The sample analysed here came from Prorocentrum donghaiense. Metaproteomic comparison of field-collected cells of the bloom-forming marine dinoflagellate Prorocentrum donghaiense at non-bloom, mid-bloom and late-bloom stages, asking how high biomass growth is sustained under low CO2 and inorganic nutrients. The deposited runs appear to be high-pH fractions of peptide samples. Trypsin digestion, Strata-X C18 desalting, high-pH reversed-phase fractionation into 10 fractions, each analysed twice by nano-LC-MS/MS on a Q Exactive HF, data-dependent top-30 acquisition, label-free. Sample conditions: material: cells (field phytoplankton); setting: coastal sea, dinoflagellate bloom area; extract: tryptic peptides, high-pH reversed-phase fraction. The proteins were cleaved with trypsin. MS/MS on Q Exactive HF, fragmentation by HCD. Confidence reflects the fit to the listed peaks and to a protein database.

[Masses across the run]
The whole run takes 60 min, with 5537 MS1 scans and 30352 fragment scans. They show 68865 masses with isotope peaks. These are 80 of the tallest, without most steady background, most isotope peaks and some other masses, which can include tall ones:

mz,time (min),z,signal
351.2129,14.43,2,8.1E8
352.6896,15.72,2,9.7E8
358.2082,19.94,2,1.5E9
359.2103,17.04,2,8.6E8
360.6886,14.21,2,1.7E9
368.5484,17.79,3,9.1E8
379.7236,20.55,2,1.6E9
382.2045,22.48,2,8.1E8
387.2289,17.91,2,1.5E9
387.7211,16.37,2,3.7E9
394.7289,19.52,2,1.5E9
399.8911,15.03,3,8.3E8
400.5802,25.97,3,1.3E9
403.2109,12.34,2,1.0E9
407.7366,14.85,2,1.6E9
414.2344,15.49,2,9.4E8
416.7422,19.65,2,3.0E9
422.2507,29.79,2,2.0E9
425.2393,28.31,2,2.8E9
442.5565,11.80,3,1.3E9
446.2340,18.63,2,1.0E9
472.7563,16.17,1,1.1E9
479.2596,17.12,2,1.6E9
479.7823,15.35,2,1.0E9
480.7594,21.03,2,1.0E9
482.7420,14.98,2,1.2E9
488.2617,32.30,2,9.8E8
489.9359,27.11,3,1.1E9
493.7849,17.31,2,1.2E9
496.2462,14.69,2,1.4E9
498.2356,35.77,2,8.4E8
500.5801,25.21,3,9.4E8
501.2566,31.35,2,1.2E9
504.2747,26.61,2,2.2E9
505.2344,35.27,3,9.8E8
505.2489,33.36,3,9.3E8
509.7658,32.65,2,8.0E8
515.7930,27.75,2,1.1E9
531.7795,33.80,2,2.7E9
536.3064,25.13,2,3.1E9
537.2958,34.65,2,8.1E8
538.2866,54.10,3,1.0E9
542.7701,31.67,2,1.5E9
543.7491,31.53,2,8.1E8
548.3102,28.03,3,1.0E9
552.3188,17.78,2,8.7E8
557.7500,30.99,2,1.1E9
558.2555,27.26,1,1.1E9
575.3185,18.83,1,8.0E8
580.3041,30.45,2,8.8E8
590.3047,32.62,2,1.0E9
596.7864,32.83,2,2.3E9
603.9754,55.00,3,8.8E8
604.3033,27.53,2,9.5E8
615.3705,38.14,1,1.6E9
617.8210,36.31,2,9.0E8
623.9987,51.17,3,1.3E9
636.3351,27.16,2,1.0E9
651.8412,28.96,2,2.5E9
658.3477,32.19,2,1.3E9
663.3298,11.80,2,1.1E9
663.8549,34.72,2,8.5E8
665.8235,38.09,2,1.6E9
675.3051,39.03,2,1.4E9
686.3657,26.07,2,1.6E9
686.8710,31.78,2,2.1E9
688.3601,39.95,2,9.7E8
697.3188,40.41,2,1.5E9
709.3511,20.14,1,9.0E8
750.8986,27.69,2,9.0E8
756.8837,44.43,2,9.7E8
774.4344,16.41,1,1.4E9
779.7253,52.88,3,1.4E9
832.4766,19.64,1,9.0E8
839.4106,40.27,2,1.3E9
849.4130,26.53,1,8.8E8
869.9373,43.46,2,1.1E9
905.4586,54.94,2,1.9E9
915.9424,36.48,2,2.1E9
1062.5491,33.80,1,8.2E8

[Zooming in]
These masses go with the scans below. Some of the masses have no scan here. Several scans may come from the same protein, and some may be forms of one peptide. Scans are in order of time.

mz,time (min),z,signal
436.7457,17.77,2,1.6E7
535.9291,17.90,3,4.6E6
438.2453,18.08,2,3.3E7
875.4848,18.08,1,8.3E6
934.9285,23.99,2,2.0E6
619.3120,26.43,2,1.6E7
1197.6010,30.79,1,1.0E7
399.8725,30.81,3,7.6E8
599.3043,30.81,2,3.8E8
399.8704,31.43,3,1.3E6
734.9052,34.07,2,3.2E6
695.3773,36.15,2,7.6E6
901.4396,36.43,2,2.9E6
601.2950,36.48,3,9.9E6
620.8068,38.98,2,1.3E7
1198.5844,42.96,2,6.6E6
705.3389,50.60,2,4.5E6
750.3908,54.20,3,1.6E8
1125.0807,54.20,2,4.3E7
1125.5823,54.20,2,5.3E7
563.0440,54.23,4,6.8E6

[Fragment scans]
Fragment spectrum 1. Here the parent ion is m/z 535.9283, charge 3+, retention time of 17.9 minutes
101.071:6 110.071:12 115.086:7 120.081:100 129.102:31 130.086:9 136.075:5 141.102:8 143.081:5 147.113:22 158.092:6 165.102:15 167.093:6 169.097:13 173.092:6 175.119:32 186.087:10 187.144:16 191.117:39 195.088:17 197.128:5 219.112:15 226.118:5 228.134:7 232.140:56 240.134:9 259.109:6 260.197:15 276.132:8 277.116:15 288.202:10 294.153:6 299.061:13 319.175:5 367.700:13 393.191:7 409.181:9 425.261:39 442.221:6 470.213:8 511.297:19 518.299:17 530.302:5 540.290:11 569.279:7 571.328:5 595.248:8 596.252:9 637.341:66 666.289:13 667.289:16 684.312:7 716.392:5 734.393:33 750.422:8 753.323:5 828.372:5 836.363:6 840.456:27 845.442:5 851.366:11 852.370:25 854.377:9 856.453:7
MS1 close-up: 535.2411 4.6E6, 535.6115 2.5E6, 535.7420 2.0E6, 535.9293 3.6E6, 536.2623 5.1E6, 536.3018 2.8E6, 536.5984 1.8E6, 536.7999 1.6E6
Best match: FQGHVDSTPPDHLR [0.99]
Assignments: 175.119 -> y1; 288.202 -> y2; 425.261 -> y3; 540.290 -> y4; 637.341 -> y5; 319.175 -> y5(2+); 734.393 -> y6; 367.700 -> y6(2+); 276.132 -> b2; 470.213 -> b4; 569.279 -> b5; 684.312 -> b6; 158.092 -> y1-NH3; 259.109 -> b2-NH3; 667.289 -> b6-NH3; 753.323 -> b7-H2O; 854.377 -> b8-H2O; 442.221 -> a4; 167.093 -> int GH-CO; 186.087 -> int QG; 195.088 -> int GH; 294.153 -> int GHV; 409.181 -> int GHVD; 101.071 -> immonium Q; 110.071 -> immonium H; 120.081 -> immonium F

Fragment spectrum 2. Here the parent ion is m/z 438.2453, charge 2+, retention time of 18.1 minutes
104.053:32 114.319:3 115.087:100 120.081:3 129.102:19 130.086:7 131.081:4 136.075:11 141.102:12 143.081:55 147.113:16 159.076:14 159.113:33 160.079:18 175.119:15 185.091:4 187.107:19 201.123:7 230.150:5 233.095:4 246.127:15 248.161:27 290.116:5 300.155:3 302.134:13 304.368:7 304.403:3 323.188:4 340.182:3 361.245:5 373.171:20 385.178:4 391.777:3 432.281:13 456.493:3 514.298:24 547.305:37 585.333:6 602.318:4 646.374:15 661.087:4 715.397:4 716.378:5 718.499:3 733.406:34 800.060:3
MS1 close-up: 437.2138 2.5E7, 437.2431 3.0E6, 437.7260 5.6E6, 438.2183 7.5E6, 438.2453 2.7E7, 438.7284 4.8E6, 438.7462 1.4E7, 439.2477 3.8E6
Best match: AASVDALTK [0.99]
Assignments: 147.113 -> y1; 248.161 -> y2; 361.245 -> y3; 432.281 -> y4; 547.305 -> y5; 646.374 -> y6; 733.406 -> y7; 143.081 -> b2; 129.102 -> y1-H2O; 130.086 -> y1-NH3; 230.150 -> y2-H2O; 715.397 -> y7-H2O; 716.378 -> y7-NH3; 115.087 -> a2; 131.081 -> int AS-CO; 159.076 -> int AS; 159.113 -> int SV-CO; 187.107 -> int SV; 300.155 -> int DAL; 302.134 -> int SVD; 373.171 -> int ASVD

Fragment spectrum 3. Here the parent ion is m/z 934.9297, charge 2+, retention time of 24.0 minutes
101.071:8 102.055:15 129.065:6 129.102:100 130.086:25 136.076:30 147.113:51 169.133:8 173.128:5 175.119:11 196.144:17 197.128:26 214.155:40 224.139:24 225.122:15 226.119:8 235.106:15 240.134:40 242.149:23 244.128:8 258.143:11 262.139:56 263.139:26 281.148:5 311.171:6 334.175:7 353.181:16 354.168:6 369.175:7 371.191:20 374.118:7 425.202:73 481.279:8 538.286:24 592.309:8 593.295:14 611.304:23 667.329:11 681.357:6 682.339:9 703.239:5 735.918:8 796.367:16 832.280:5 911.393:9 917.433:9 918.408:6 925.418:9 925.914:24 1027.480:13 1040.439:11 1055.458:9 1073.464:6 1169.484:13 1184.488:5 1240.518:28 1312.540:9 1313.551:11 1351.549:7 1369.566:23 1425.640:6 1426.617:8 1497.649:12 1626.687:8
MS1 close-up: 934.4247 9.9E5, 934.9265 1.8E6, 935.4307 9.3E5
Best match: QLEKEAEEDEEIYDK isolated at M+1 [0.99]
Assignments: 147.113 -> y1; 262.139 -> y2; 425.202 -> y3; 538.286 -> y4; 667.329 -> y5; 796.367 -> y6; 911.393 -> y7; 1040.439 -> y8; 1169.484 -> y9; 1240.518 -> y10; 1369.566 -> y11; 1497.649 -> y12; 1626.687 -> y13; 242.149 -> b2; 371.191 -> b3; 129.102 -> y1-H2O; 130.086 -> y1-NH3; 244.128 -> y2-H2O; 1351.549 -> y11-H2O; 224.139 -> b2-H2O; 225.122 -> b2-NH3; 353.181 -> b3-H2O; 354.168 -> b3-NH3; 481.279 -> b4-H2O; 611.304 -> b5-NH3; 681.357 -> b6-H2O; 682.339 -> b6-NH3; 1055.458 -> b9-NH3; 1184.488 -> b10-NH3; 1312.540 -> b11-H2O; 1425.640 -> b12-H2O; 1426.617 -> b12-NH3; 101.071 -> a1; 214.155 -> a2; 925.418 -> p-H2O(2+); 925.914 -> p-NH3(2+); 240.134 -> int EK-H2O; 258.143 -> int EK; 374.118 -> int EED; 102.055 -> immonium E; 136.076 -> immonium Y; 1313.551 -> b11-H2O+i

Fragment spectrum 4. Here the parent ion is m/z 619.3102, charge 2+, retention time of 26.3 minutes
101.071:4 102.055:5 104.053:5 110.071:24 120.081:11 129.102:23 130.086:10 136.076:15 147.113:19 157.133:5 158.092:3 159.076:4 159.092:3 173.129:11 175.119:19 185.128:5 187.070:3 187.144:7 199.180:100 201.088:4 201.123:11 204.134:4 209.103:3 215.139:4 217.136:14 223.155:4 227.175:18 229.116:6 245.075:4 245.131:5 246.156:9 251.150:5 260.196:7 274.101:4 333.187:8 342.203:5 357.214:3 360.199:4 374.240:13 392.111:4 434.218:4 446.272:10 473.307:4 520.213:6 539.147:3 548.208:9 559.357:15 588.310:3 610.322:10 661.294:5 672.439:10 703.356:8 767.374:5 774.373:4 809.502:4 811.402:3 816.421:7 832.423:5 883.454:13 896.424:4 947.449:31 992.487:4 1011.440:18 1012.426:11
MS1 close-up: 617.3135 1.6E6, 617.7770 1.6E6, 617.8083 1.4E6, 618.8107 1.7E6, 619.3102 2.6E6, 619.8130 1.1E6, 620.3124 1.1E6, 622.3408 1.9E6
Best match: LIDEM[Oxidation]M[Oxidation]VNLK [0.99]
Assignments: 147.113 -> y1; 260.196 -> y2; 374.240 -> y3; 473.307 -> y4; 767.374 -> y6; 896.424 -> y7; 1011.440 -> y8; 227.175 -> b2; 342.203 -> b3; 129.102 -> y1-H2O; 130.086 -> y1-NH3; 357.214 -> y3-NH3; 832.423 -> y7-CH4SO; 947.449 -> y8-CH4SO; 199.180 -> a2; 392.111 -> int DEM[Oxidation]; 539.147 -> int DEM[Oxidation]M[Oxidation]; 102.055 -> immonium E; 104.053 -> immonium M

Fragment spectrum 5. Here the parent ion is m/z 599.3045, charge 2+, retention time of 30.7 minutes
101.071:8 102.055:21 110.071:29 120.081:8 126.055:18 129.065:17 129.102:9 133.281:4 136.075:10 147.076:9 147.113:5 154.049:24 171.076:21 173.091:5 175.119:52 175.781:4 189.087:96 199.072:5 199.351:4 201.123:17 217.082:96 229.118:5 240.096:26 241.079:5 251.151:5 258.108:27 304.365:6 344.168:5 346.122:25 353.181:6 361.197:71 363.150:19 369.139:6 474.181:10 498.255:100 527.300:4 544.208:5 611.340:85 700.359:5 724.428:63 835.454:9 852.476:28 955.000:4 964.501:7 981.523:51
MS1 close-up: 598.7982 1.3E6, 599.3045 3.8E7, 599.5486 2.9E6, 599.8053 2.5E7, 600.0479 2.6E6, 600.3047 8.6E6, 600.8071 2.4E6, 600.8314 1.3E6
Best match: SEEQLLHWR [0.99]
Assignments: 175.119 -> y1; 361.197 -> y2; 498.255 -> y3; 611.340 -> y4; 724.428 -> y5; 852.476 -> y6; 981.523 -> y7; 217.082 -> b2; 346.122 -> b3; 474.181 -> b4; 344.168 -> y2-NH3; 835.454 -> y6-NH3; 964.501 -> y7-NH3; 199.072 -> b2-H2O; 189.087 -> a2; 240.096 -> int EQ-H2O; 251.151 -> int LH; 258.108 -> int EQ; 101.071 -> immonium Q; 102.055 -> immonium E; 110.071 -> immonium H

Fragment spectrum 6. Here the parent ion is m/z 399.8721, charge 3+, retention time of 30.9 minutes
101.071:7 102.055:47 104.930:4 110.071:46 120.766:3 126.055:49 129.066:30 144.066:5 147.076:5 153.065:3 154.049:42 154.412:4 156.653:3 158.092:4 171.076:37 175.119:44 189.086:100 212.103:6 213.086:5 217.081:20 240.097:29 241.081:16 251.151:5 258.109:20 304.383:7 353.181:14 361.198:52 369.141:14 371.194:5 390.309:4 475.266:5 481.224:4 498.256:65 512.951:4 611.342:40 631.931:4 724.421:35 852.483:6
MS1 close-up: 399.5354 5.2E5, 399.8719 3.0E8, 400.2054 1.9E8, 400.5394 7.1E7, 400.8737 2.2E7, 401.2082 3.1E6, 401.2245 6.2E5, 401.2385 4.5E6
Same neutral mass as scan 5, at another charge and at about the same time. Shared peaks include that scan's b2, y1, y2, y3, y4, y5 and y6.
Best match: SEEQLLHWR [0.99]
Assignments: 175.119 -> y1; 361.198 -> y2; 498.256 -> y3; 611.342 -> y4; 724.421 -> y5; 852.483 -> y6; 217.081 -> b2; 158.092 -> y1-NH3; 481.224 -> y3-NH3; 189.086 -> a2; 240.097 -> int EQ-H2O; 251.151 -> int LH; 258.109 -> int EQ; 353.181 -> int EQL-H2O; 371.194 -> int EQL; 101.071 -> immonium Q; 102.055 -> immonium E; 110.071 -> immonium H

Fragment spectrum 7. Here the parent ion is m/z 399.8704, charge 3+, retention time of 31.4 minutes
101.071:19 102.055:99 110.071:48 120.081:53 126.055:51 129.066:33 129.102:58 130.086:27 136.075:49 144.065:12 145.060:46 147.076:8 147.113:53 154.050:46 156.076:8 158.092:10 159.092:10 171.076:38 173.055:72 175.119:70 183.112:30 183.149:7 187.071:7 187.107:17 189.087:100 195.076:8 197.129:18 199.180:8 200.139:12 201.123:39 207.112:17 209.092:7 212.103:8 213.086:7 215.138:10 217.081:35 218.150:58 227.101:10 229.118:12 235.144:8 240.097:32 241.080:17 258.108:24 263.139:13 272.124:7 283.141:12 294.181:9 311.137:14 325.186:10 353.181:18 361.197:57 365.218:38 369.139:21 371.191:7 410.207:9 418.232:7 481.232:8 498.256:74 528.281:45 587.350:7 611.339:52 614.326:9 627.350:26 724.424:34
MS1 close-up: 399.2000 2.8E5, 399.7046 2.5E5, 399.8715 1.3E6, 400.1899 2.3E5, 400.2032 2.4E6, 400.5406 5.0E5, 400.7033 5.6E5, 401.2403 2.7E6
Same neutral mass as scan 5, at another charge. Shared peaks include that scan's b2, y1, y2, y3, y4 and y5.
Best match: SEEQLLHWR [0.99]
Assignments: 175.119 -> y1; 361.197 -> y2; 498.256 -> y3; 611.339 -> y4; 724.424 -> y5; 217.081 -> b2; 158.092 -> y1-NH3; 481.232 -> y3-NH3; 418.232 -> y6-NH3(2+); 410.207 -> b7-H2O(2+); 189.087 -> a2; 353.181 -> int EQL-H2O; 371.191 -> int EQL; 101.071 -> immonium Q; 102.055 -> immonium E; 110.071 -> immonium H; 159.092 -> immonium W

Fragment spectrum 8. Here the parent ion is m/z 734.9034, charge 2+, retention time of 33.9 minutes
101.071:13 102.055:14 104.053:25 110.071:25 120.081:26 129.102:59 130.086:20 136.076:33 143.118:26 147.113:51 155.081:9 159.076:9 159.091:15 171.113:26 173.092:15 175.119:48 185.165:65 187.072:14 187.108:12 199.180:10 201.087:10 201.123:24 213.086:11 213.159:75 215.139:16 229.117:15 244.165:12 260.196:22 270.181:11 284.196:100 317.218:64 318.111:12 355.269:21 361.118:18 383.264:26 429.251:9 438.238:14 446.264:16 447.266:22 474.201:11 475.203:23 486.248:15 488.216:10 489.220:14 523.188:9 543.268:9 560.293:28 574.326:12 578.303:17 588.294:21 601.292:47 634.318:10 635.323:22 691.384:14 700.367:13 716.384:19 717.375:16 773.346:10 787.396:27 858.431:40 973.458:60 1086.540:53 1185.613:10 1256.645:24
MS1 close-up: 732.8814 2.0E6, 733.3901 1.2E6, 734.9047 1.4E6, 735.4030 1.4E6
Best match: no peptide assigned

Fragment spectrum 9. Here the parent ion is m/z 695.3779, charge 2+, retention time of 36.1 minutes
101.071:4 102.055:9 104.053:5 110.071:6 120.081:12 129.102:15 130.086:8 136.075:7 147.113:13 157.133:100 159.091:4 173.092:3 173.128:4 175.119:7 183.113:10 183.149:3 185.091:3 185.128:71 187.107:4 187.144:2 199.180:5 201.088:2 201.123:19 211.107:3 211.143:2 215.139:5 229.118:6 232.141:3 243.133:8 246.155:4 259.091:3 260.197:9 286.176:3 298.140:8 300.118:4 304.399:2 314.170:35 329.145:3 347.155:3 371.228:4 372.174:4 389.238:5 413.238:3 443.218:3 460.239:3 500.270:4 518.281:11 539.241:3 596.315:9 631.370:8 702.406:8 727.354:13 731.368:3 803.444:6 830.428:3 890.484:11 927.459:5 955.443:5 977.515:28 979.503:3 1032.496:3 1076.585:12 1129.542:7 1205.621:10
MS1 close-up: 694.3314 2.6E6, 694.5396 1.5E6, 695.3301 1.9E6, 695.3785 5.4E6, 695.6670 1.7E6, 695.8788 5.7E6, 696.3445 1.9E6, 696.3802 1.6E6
Best match: unidentified

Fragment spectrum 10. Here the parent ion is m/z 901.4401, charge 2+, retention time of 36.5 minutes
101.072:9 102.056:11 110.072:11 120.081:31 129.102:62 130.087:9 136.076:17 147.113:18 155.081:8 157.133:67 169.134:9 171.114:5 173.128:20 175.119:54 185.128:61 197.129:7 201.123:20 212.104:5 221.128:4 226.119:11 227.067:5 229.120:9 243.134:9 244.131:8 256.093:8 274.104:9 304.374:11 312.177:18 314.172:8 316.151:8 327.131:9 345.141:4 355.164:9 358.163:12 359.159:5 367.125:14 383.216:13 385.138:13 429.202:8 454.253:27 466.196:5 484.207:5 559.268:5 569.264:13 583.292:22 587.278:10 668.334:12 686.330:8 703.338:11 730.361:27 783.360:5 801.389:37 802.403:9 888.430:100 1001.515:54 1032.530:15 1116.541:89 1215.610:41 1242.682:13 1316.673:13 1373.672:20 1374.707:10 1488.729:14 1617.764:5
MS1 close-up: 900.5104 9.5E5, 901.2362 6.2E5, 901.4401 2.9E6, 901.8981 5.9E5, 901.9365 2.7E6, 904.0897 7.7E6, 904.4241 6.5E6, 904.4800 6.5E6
Best match: ALEDGTVDISAFEAAHR [0.99]
Assignments: 175.119 -> y1; 312.177 -> y2; 383.216 -> y3; 454.253 -> y4; 583.292 -> y5; 730.361 -> y6; 801.389 -> y7; 888.430 -> y8; 1001.515 -> y9; 1116.541 -> y10; 1215.610 -> y11; 1316.673 -> y12; 1373.672 -> y13; 1488.729 -> y14; 1617.764 -> y15; 185.128 -> b2; 314.172 -> b3; 429.202 -> b4; 587.278 -> b6; 686.330 -> b7; 569.264 -> b6-H2O; 668.334 -> b7-H2O; 783.360 -> b8-H2O; 157.133 -> a2; 559.268 -> a6; 173.128 -> int TV-CO; 201.123 -> int TV; 229.120 -> int DI; 243.134 -> int LE; 256.093 -> int DGT-H2O; 274.104 -> int DGT; 316.151 -> int TVD; 358.163 -> int LED; 102.056 -> immonium E; 110.072 -> immonium H; 120.081 -> immonium F

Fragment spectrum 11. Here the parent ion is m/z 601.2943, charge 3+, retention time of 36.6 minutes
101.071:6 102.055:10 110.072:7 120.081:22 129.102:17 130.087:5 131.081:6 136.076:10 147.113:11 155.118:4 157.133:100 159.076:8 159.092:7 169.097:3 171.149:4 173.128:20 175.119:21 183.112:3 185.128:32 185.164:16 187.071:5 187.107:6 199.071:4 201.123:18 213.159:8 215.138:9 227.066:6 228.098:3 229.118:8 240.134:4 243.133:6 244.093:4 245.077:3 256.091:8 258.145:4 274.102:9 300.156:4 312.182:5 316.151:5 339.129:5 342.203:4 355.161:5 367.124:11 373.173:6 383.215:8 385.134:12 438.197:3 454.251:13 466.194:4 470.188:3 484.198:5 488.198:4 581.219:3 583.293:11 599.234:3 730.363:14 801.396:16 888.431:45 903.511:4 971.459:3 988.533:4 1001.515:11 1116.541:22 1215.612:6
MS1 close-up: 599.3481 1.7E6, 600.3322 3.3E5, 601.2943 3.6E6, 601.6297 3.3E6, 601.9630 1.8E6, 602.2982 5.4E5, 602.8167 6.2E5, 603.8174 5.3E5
Same neutral mass as scan 10, in a different charge state and at about the same time. Shared peaks include scan 10's y4, y5, y6, y7, y8, y9, y10 and y11.
Best match: ALEDGTVDISAFEAAHR [0.99]
Assignments: 175.119 -> y1; 312.182 -> y2; 383.215 -> y3; 454.251 -> y4; 583.293 -> y5; 730.363 -> y6; 801.396 -> y7; 888.431 -> y8; 1001.515 -> y9; 1116.541 -> y10; 1215.612 -> y11; 185.128 -> b2; 157.133 -> a2; 131.081 -> int GT-CO; 159.076 -> int GT; 173.128 -> int TV-CO; 183.112 -> int TV-H2O; 201.123 -> int TV; 215.138 -> int LE-CO; 227.066 -> int ED-H2O; 229.118 -> int DI; 240.134 -> int GTV-H2O; 243.133 -> int LE; 245.077 -> int ED; 256.091 -> int DGT-H2O; 258.145 -> int GTV; 274.102 -> int DGT; 316.151 -> int TVD; 373.173 -> int DGTV; 102.055 -> immonium E; 110.072 -> immonium H; 120.081 -> immonium F

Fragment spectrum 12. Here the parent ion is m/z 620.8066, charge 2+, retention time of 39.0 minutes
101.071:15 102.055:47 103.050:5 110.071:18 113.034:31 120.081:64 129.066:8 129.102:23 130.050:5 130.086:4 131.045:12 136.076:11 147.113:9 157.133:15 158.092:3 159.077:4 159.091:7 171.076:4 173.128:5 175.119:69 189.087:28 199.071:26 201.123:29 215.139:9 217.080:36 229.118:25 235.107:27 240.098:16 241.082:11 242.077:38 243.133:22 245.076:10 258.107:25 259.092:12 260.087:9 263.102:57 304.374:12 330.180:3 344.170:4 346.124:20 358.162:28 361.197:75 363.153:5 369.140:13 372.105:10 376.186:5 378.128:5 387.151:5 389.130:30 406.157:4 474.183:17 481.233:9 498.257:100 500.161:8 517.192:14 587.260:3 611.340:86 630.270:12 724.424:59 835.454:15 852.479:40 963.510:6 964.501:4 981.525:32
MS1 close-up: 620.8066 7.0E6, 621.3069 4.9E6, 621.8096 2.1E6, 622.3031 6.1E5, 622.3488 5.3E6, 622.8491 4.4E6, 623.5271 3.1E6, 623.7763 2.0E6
Compared with scan 6, this peptide measures about 43.00 Da heavier. Recurring here: scan 6's y1, y2, y3, y4, y5 and y6. Shifted by that mass: that scan's b2 to 260.087.
Best match: [Carbamyl]-SEEQLLHWR [0.90]
Assignments: 175.119 -> y1; 361.197 -> y2; 498.257 -> y3; 611.340 -> y4; 724.424 -> y5; 852.479 -> y6; 981.525 -> y7; 131.045 -> b1; 260.087 -> b2; 389.130 -> b3; 517.192 -> b4; 630.270 -> b5; 158.092 -> y1-NH3; 344.170 -> y2-NH3; 481.233 -> y3-NH3; 835.454 -> y6-NH3; 963.510 -> y7-H2O; 964.501 -> y7-NH3; 242.077 -> b2-H2O; 500.161 -> b4-NH3; 103.050 -> a1; 240.098 -> int EQ-H2O; 241.082 -> int EE-H2O; 258.107 -> int EQ; 259.092 -> int EE; 369.140 -> int EEQ-H2O; 387.151 -> int EEQ; 101.071 -> immonium Q; 102.055 -> immonium E; 110.071 -> immonium H; 159.091 -> immonium W

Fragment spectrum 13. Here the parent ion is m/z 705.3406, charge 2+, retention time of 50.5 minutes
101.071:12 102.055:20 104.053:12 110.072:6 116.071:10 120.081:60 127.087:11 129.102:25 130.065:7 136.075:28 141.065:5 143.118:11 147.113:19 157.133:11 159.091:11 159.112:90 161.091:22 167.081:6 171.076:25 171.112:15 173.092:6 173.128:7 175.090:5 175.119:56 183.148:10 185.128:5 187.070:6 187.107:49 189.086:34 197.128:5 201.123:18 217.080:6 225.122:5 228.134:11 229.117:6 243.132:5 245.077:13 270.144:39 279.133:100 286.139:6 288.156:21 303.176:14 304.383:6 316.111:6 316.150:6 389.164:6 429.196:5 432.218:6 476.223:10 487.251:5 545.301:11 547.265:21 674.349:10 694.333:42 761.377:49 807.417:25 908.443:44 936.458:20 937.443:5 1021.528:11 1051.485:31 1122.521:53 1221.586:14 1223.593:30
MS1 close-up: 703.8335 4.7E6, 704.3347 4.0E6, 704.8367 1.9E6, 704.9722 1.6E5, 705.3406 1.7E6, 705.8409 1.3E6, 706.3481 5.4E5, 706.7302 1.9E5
Best match: TSVADEIFAWDR [0.99]
Assignments: 175.119 -> y1; 476.223 -> y3; 547.265 -> y4; 694.333 -> y5; 807.417 -> y6; 936.458 -> y7; 1051.485 -> y8; 1122.521 -> y9; 1221.586 -> y10; 189.086 -> b2; 288.156 -> b3; 171.076 -> b2-H2O; 270.144 -> b3-H2O; 161.091 -> a2; 286.139 -> int VAD; 316.111 -> int ADE; 429.196 -> int ADEI; 102.055 -> immonium E; 120.081 -> immonium F; 159.091 -> immonium W

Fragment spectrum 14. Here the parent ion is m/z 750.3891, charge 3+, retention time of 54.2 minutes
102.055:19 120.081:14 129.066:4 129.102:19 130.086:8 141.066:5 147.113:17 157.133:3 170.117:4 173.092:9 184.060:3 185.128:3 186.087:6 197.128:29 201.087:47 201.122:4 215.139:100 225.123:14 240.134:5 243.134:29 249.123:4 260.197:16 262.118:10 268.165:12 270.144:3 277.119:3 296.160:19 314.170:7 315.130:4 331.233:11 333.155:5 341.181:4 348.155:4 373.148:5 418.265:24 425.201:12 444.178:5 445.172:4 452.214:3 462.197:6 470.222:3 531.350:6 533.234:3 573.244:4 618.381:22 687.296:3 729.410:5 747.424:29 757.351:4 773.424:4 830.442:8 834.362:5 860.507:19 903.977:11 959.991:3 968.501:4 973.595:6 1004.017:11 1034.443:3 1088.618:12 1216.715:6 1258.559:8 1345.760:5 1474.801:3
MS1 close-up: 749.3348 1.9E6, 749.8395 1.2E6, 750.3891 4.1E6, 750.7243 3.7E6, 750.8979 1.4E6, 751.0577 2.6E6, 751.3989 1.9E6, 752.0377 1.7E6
Best match: ELAEFNAEEKDLLESISALK [0.99]
Assignments: 147.113 -> y1; 260.197 -> y2; 331.233 -> y3; 418.265 -> y4; 531.350 -> y5; 618.381 -> y6; 747.424 -> y7; 860.507 -> y8; 973.595 -> y9; 1088.618 -> y10; 1216.715 -> y11; 1345.760 -> y12; 1474.801 -> y13; 773.424 -> y14(2+); 830.442 -> y15(2+); 903.977 -> y16(2+); 968.501 -> y17(2+); 1004.017 -> y18(2+); 243.134 -> b2; 314.170 -> b3; 129.102 -> y1-H2O; 130.086 -> y1-NH3; 201.122 -> y4-NH3(2+); 729.410 -> y7-H2O; 959.991 -> y17-NH3(2+); 225.123 -> b2-H2O; 296.160 -> b3-H2O; 425.201 -> b4-H2O; 687.296 -> b6-NH3; 757.351 -> b7-H2O; 1258.559 -> b11-H2O; 102.055 -> a1; 215.139 -> a2; 157.133 -> int LA-CO; 173.092 -> int AE-CO; 185.128 -> int LA; 186.087 -> int NA; 201.087 -> int AE; 249.123 -> int EF-CO; 262.118 -> int FN; 277.119 -> int EF; 315.130 -> int NAE; 333.155 -> int FNA; 348.155 -> int AEF; 462.197 -> int AEFN; 120.081 -> immonium F

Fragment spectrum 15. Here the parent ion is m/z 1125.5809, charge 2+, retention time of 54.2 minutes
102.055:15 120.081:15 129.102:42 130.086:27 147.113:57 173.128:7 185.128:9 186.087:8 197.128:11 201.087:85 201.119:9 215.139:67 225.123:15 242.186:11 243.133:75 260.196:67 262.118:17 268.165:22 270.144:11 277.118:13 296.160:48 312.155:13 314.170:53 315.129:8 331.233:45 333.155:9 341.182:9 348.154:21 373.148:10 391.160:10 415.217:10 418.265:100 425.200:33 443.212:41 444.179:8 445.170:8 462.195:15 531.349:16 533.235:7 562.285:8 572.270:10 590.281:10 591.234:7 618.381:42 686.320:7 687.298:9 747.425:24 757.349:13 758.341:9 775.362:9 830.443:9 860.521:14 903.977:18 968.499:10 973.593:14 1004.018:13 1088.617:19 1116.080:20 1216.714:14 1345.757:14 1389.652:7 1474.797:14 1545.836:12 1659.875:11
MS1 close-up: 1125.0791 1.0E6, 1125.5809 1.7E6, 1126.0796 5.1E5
Best match: ELAEFNAEEKDLLESISALK isolated at M+1 [0.99]
Assignments: 147.113 -> y1; 260.196 -> y2; 331.233 -> y3; 418.265 -> y4; 531.349 -> y5; 618.381 -> y6; 747.425 -> y7; 973.593 -> y9; 1088.617 -> y10; 1216.714 -> y11; 1345.757 -> y12; 1474.797 -> y13; 1545.836 -> y14; 1659.875 -> y15; 830.443 -> y15(2+); 903.977 -> y16(2+); 968.499 -> y17(2+); 1004.018 -> y18(2+); 243.133 -> b2; 314.170 -> b3; 443.212 -> b4; 590.281 -> b5; 775.362 -> b7; 1389.652 -> b12; 129.102 -> y1-H2O; 130.086 -> y1-NH3; 242.186 -> y2-H2O; 225.123 -> b2-H2O; 296.160 -> b3-H2O; 425.200 -> b4-H2O; 572.270 -> b5-H2O; 686.320 -> b6-H2O; 687.298 -> b6-NH3; 757.349 -> b7-H2O; 758.341 -> b7-NH3; 102.055 -> a1; 215.139 -> a2; 415.217 -> a4; 562.285 -> a5; 1116.080 -> p-H2O(2+); 185.128 -> int LA; 186.087 -> int NA; 201.087 -> int AE; 262.118 -> int FN; 277.118 -> int EF; 315.129 -> int NAE; 333.155 -> int FNA; 348.154 -> int AEF; 373.148 -> int EFN-H2O; 391.160 -> int EFN; 462.195 -> int AEFN; 120.081 -> immonium F

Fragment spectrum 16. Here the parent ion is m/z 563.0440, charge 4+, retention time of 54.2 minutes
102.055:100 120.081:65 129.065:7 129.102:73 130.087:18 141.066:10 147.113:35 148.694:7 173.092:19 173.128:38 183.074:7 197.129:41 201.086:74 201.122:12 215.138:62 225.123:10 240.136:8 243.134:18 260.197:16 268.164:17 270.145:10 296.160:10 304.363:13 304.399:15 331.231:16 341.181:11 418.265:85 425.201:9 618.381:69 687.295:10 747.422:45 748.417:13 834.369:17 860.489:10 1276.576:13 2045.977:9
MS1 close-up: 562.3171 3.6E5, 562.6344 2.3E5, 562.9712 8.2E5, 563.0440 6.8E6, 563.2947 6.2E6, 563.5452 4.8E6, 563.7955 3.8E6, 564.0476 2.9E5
The same neutral mass as scan 14, in a different charge state and at about the same time. The peaks in common include that scan's b2, y1, y2, y3, y4, y6 and y7.
Best match: ELAEFNAEEKDLLESISALK [0.90]
Assignments: 147.113 -> y1; 260.197 -> y2; 331.231 -> y3; 418.265 -> y4; 618.381 -> y6; 747.422 -> y7; 243.134 -> b2; 1276.576 -> b11; 129.102 -> y1-H2O; 130.087 -> y1-NH3; 201.122 -> y4-NH3(2+); 225.123 -> b2-H2O; 296.160 -> b3-H2O; 425.201 -> b4-H2O; 687.295 -> b6-NH3; 102.055 -> a1; 215.138 -> a2; 173.092 -> int AE-CO; 201.086 -> int AE; 120.081 -> immonium F

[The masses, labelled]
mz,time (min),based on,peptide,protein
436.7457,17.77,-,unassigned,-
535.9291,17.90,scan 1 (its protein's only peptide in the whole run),FQGHVDSTPPDHLR,TOG domain-containing protein (A0ABN9UQZ4) (rests on one peptide)
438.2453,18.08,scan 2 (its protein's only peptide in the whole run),AASVDALTK,Clathrin/coatomer adaptor adaptin-like N-terminal domain-containing protein (A0ABN9X5H5) (rests on one peptide)
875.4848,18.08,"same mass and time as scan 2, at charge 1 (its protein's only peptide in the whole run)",AASVDALTK,Clathrin/coatomer adaptor adaptin-like N-terminal domain-containing protein (A0ABN9X5H5) (rests on one peptide)
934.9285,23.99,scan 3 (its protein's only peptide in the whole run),QLEKEAEEDEEIYDK isolated at M+1,Uncharacterized protein (A0ABN9WSE5) (rests on one peptide)
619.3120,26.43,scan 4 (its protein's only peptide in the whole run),LIDEM[Oxidation]M[Oxidation]VNLK,Uncharacterized protein (A0ABN9XSH0) (rests on one peptide)
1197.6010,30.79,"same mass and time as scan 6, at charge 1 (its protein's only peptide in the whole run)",SEEQLLHWR,Uncharacterized protein (A0ABN9XSB6) (rests on one peptide)
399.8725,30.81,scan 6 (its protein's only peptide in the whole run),SEEQLLHWR,Uncharacterized protein (A0ABN9XSB6) (rests on one peptide)
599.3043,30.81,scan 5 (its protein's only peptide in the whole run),SEEQLLHWR,Uncharacterized protein (A0ABN9XSB6) (rests on one peptide)
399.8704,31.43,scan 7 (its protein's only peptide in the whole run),SEEQLLHWR,Uncharacterized protein (A0ABN9XSB6) (rests on one peptide)
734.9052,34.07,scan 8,unassigned,-
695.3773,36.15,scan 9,unassigned,-
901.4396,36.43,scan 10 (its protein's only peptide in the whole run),ALEDGTVDISAFEAAHR,Aspartate/glutamate/uridylate kinase domain-containing protein (A0ABN9XZ68) (rests on one peptide)
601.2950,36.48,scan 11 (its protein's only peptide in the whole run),ALEDGTVDISAFEAAHR,Aspartate/glutamate/uridylate kinase domain-containing protein (A0ABN9XZ68) (rests on one peptide)
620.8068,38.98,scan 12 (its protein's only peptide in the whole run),[Carbamyl]-SEEQLLHWR,Uncharacterized protein (A0ABN9XSB6) (rests on one peptide)
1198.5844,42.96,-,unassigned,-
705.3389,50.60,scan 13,TSVADEIFAWDR,EF-hand domain-containing protein (A0ABN9US38)
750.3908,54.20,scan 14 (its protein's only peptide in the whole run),ELAEFNAEEKDLLESISALK,Uncharacterized protein (A0ABN9WSE5) (rests on one peptide)
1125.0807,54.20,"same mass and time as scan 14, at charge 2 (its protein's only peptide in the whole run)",ELAEFNAEEKDLLESISALK,Uncharacterized protein (A0ABN9WSE5) (rests on one peptide)
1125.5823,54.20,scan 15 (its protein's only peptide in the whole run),ELAEFNAEEKDLLESISALK isolated at M+1,Uncharacterized protein (A0ABN9WSE5) (rests on one peptide)
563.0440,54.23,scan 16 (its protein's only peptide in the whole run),ELAEFNAEEKDLLESISALK,Uncharacterized protein (A0ABN9WSE5) (rests on one peptide)

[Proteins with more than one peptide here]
- Scans 3, 14, 15 and 16: 2 peptides of Uncharacterized protein (PCOR1329_LOCUS69053, A0ABN9WSE5, Prorocentrum cordatum). These scans cover residues 291-305 and 373-392 of its 568 residues.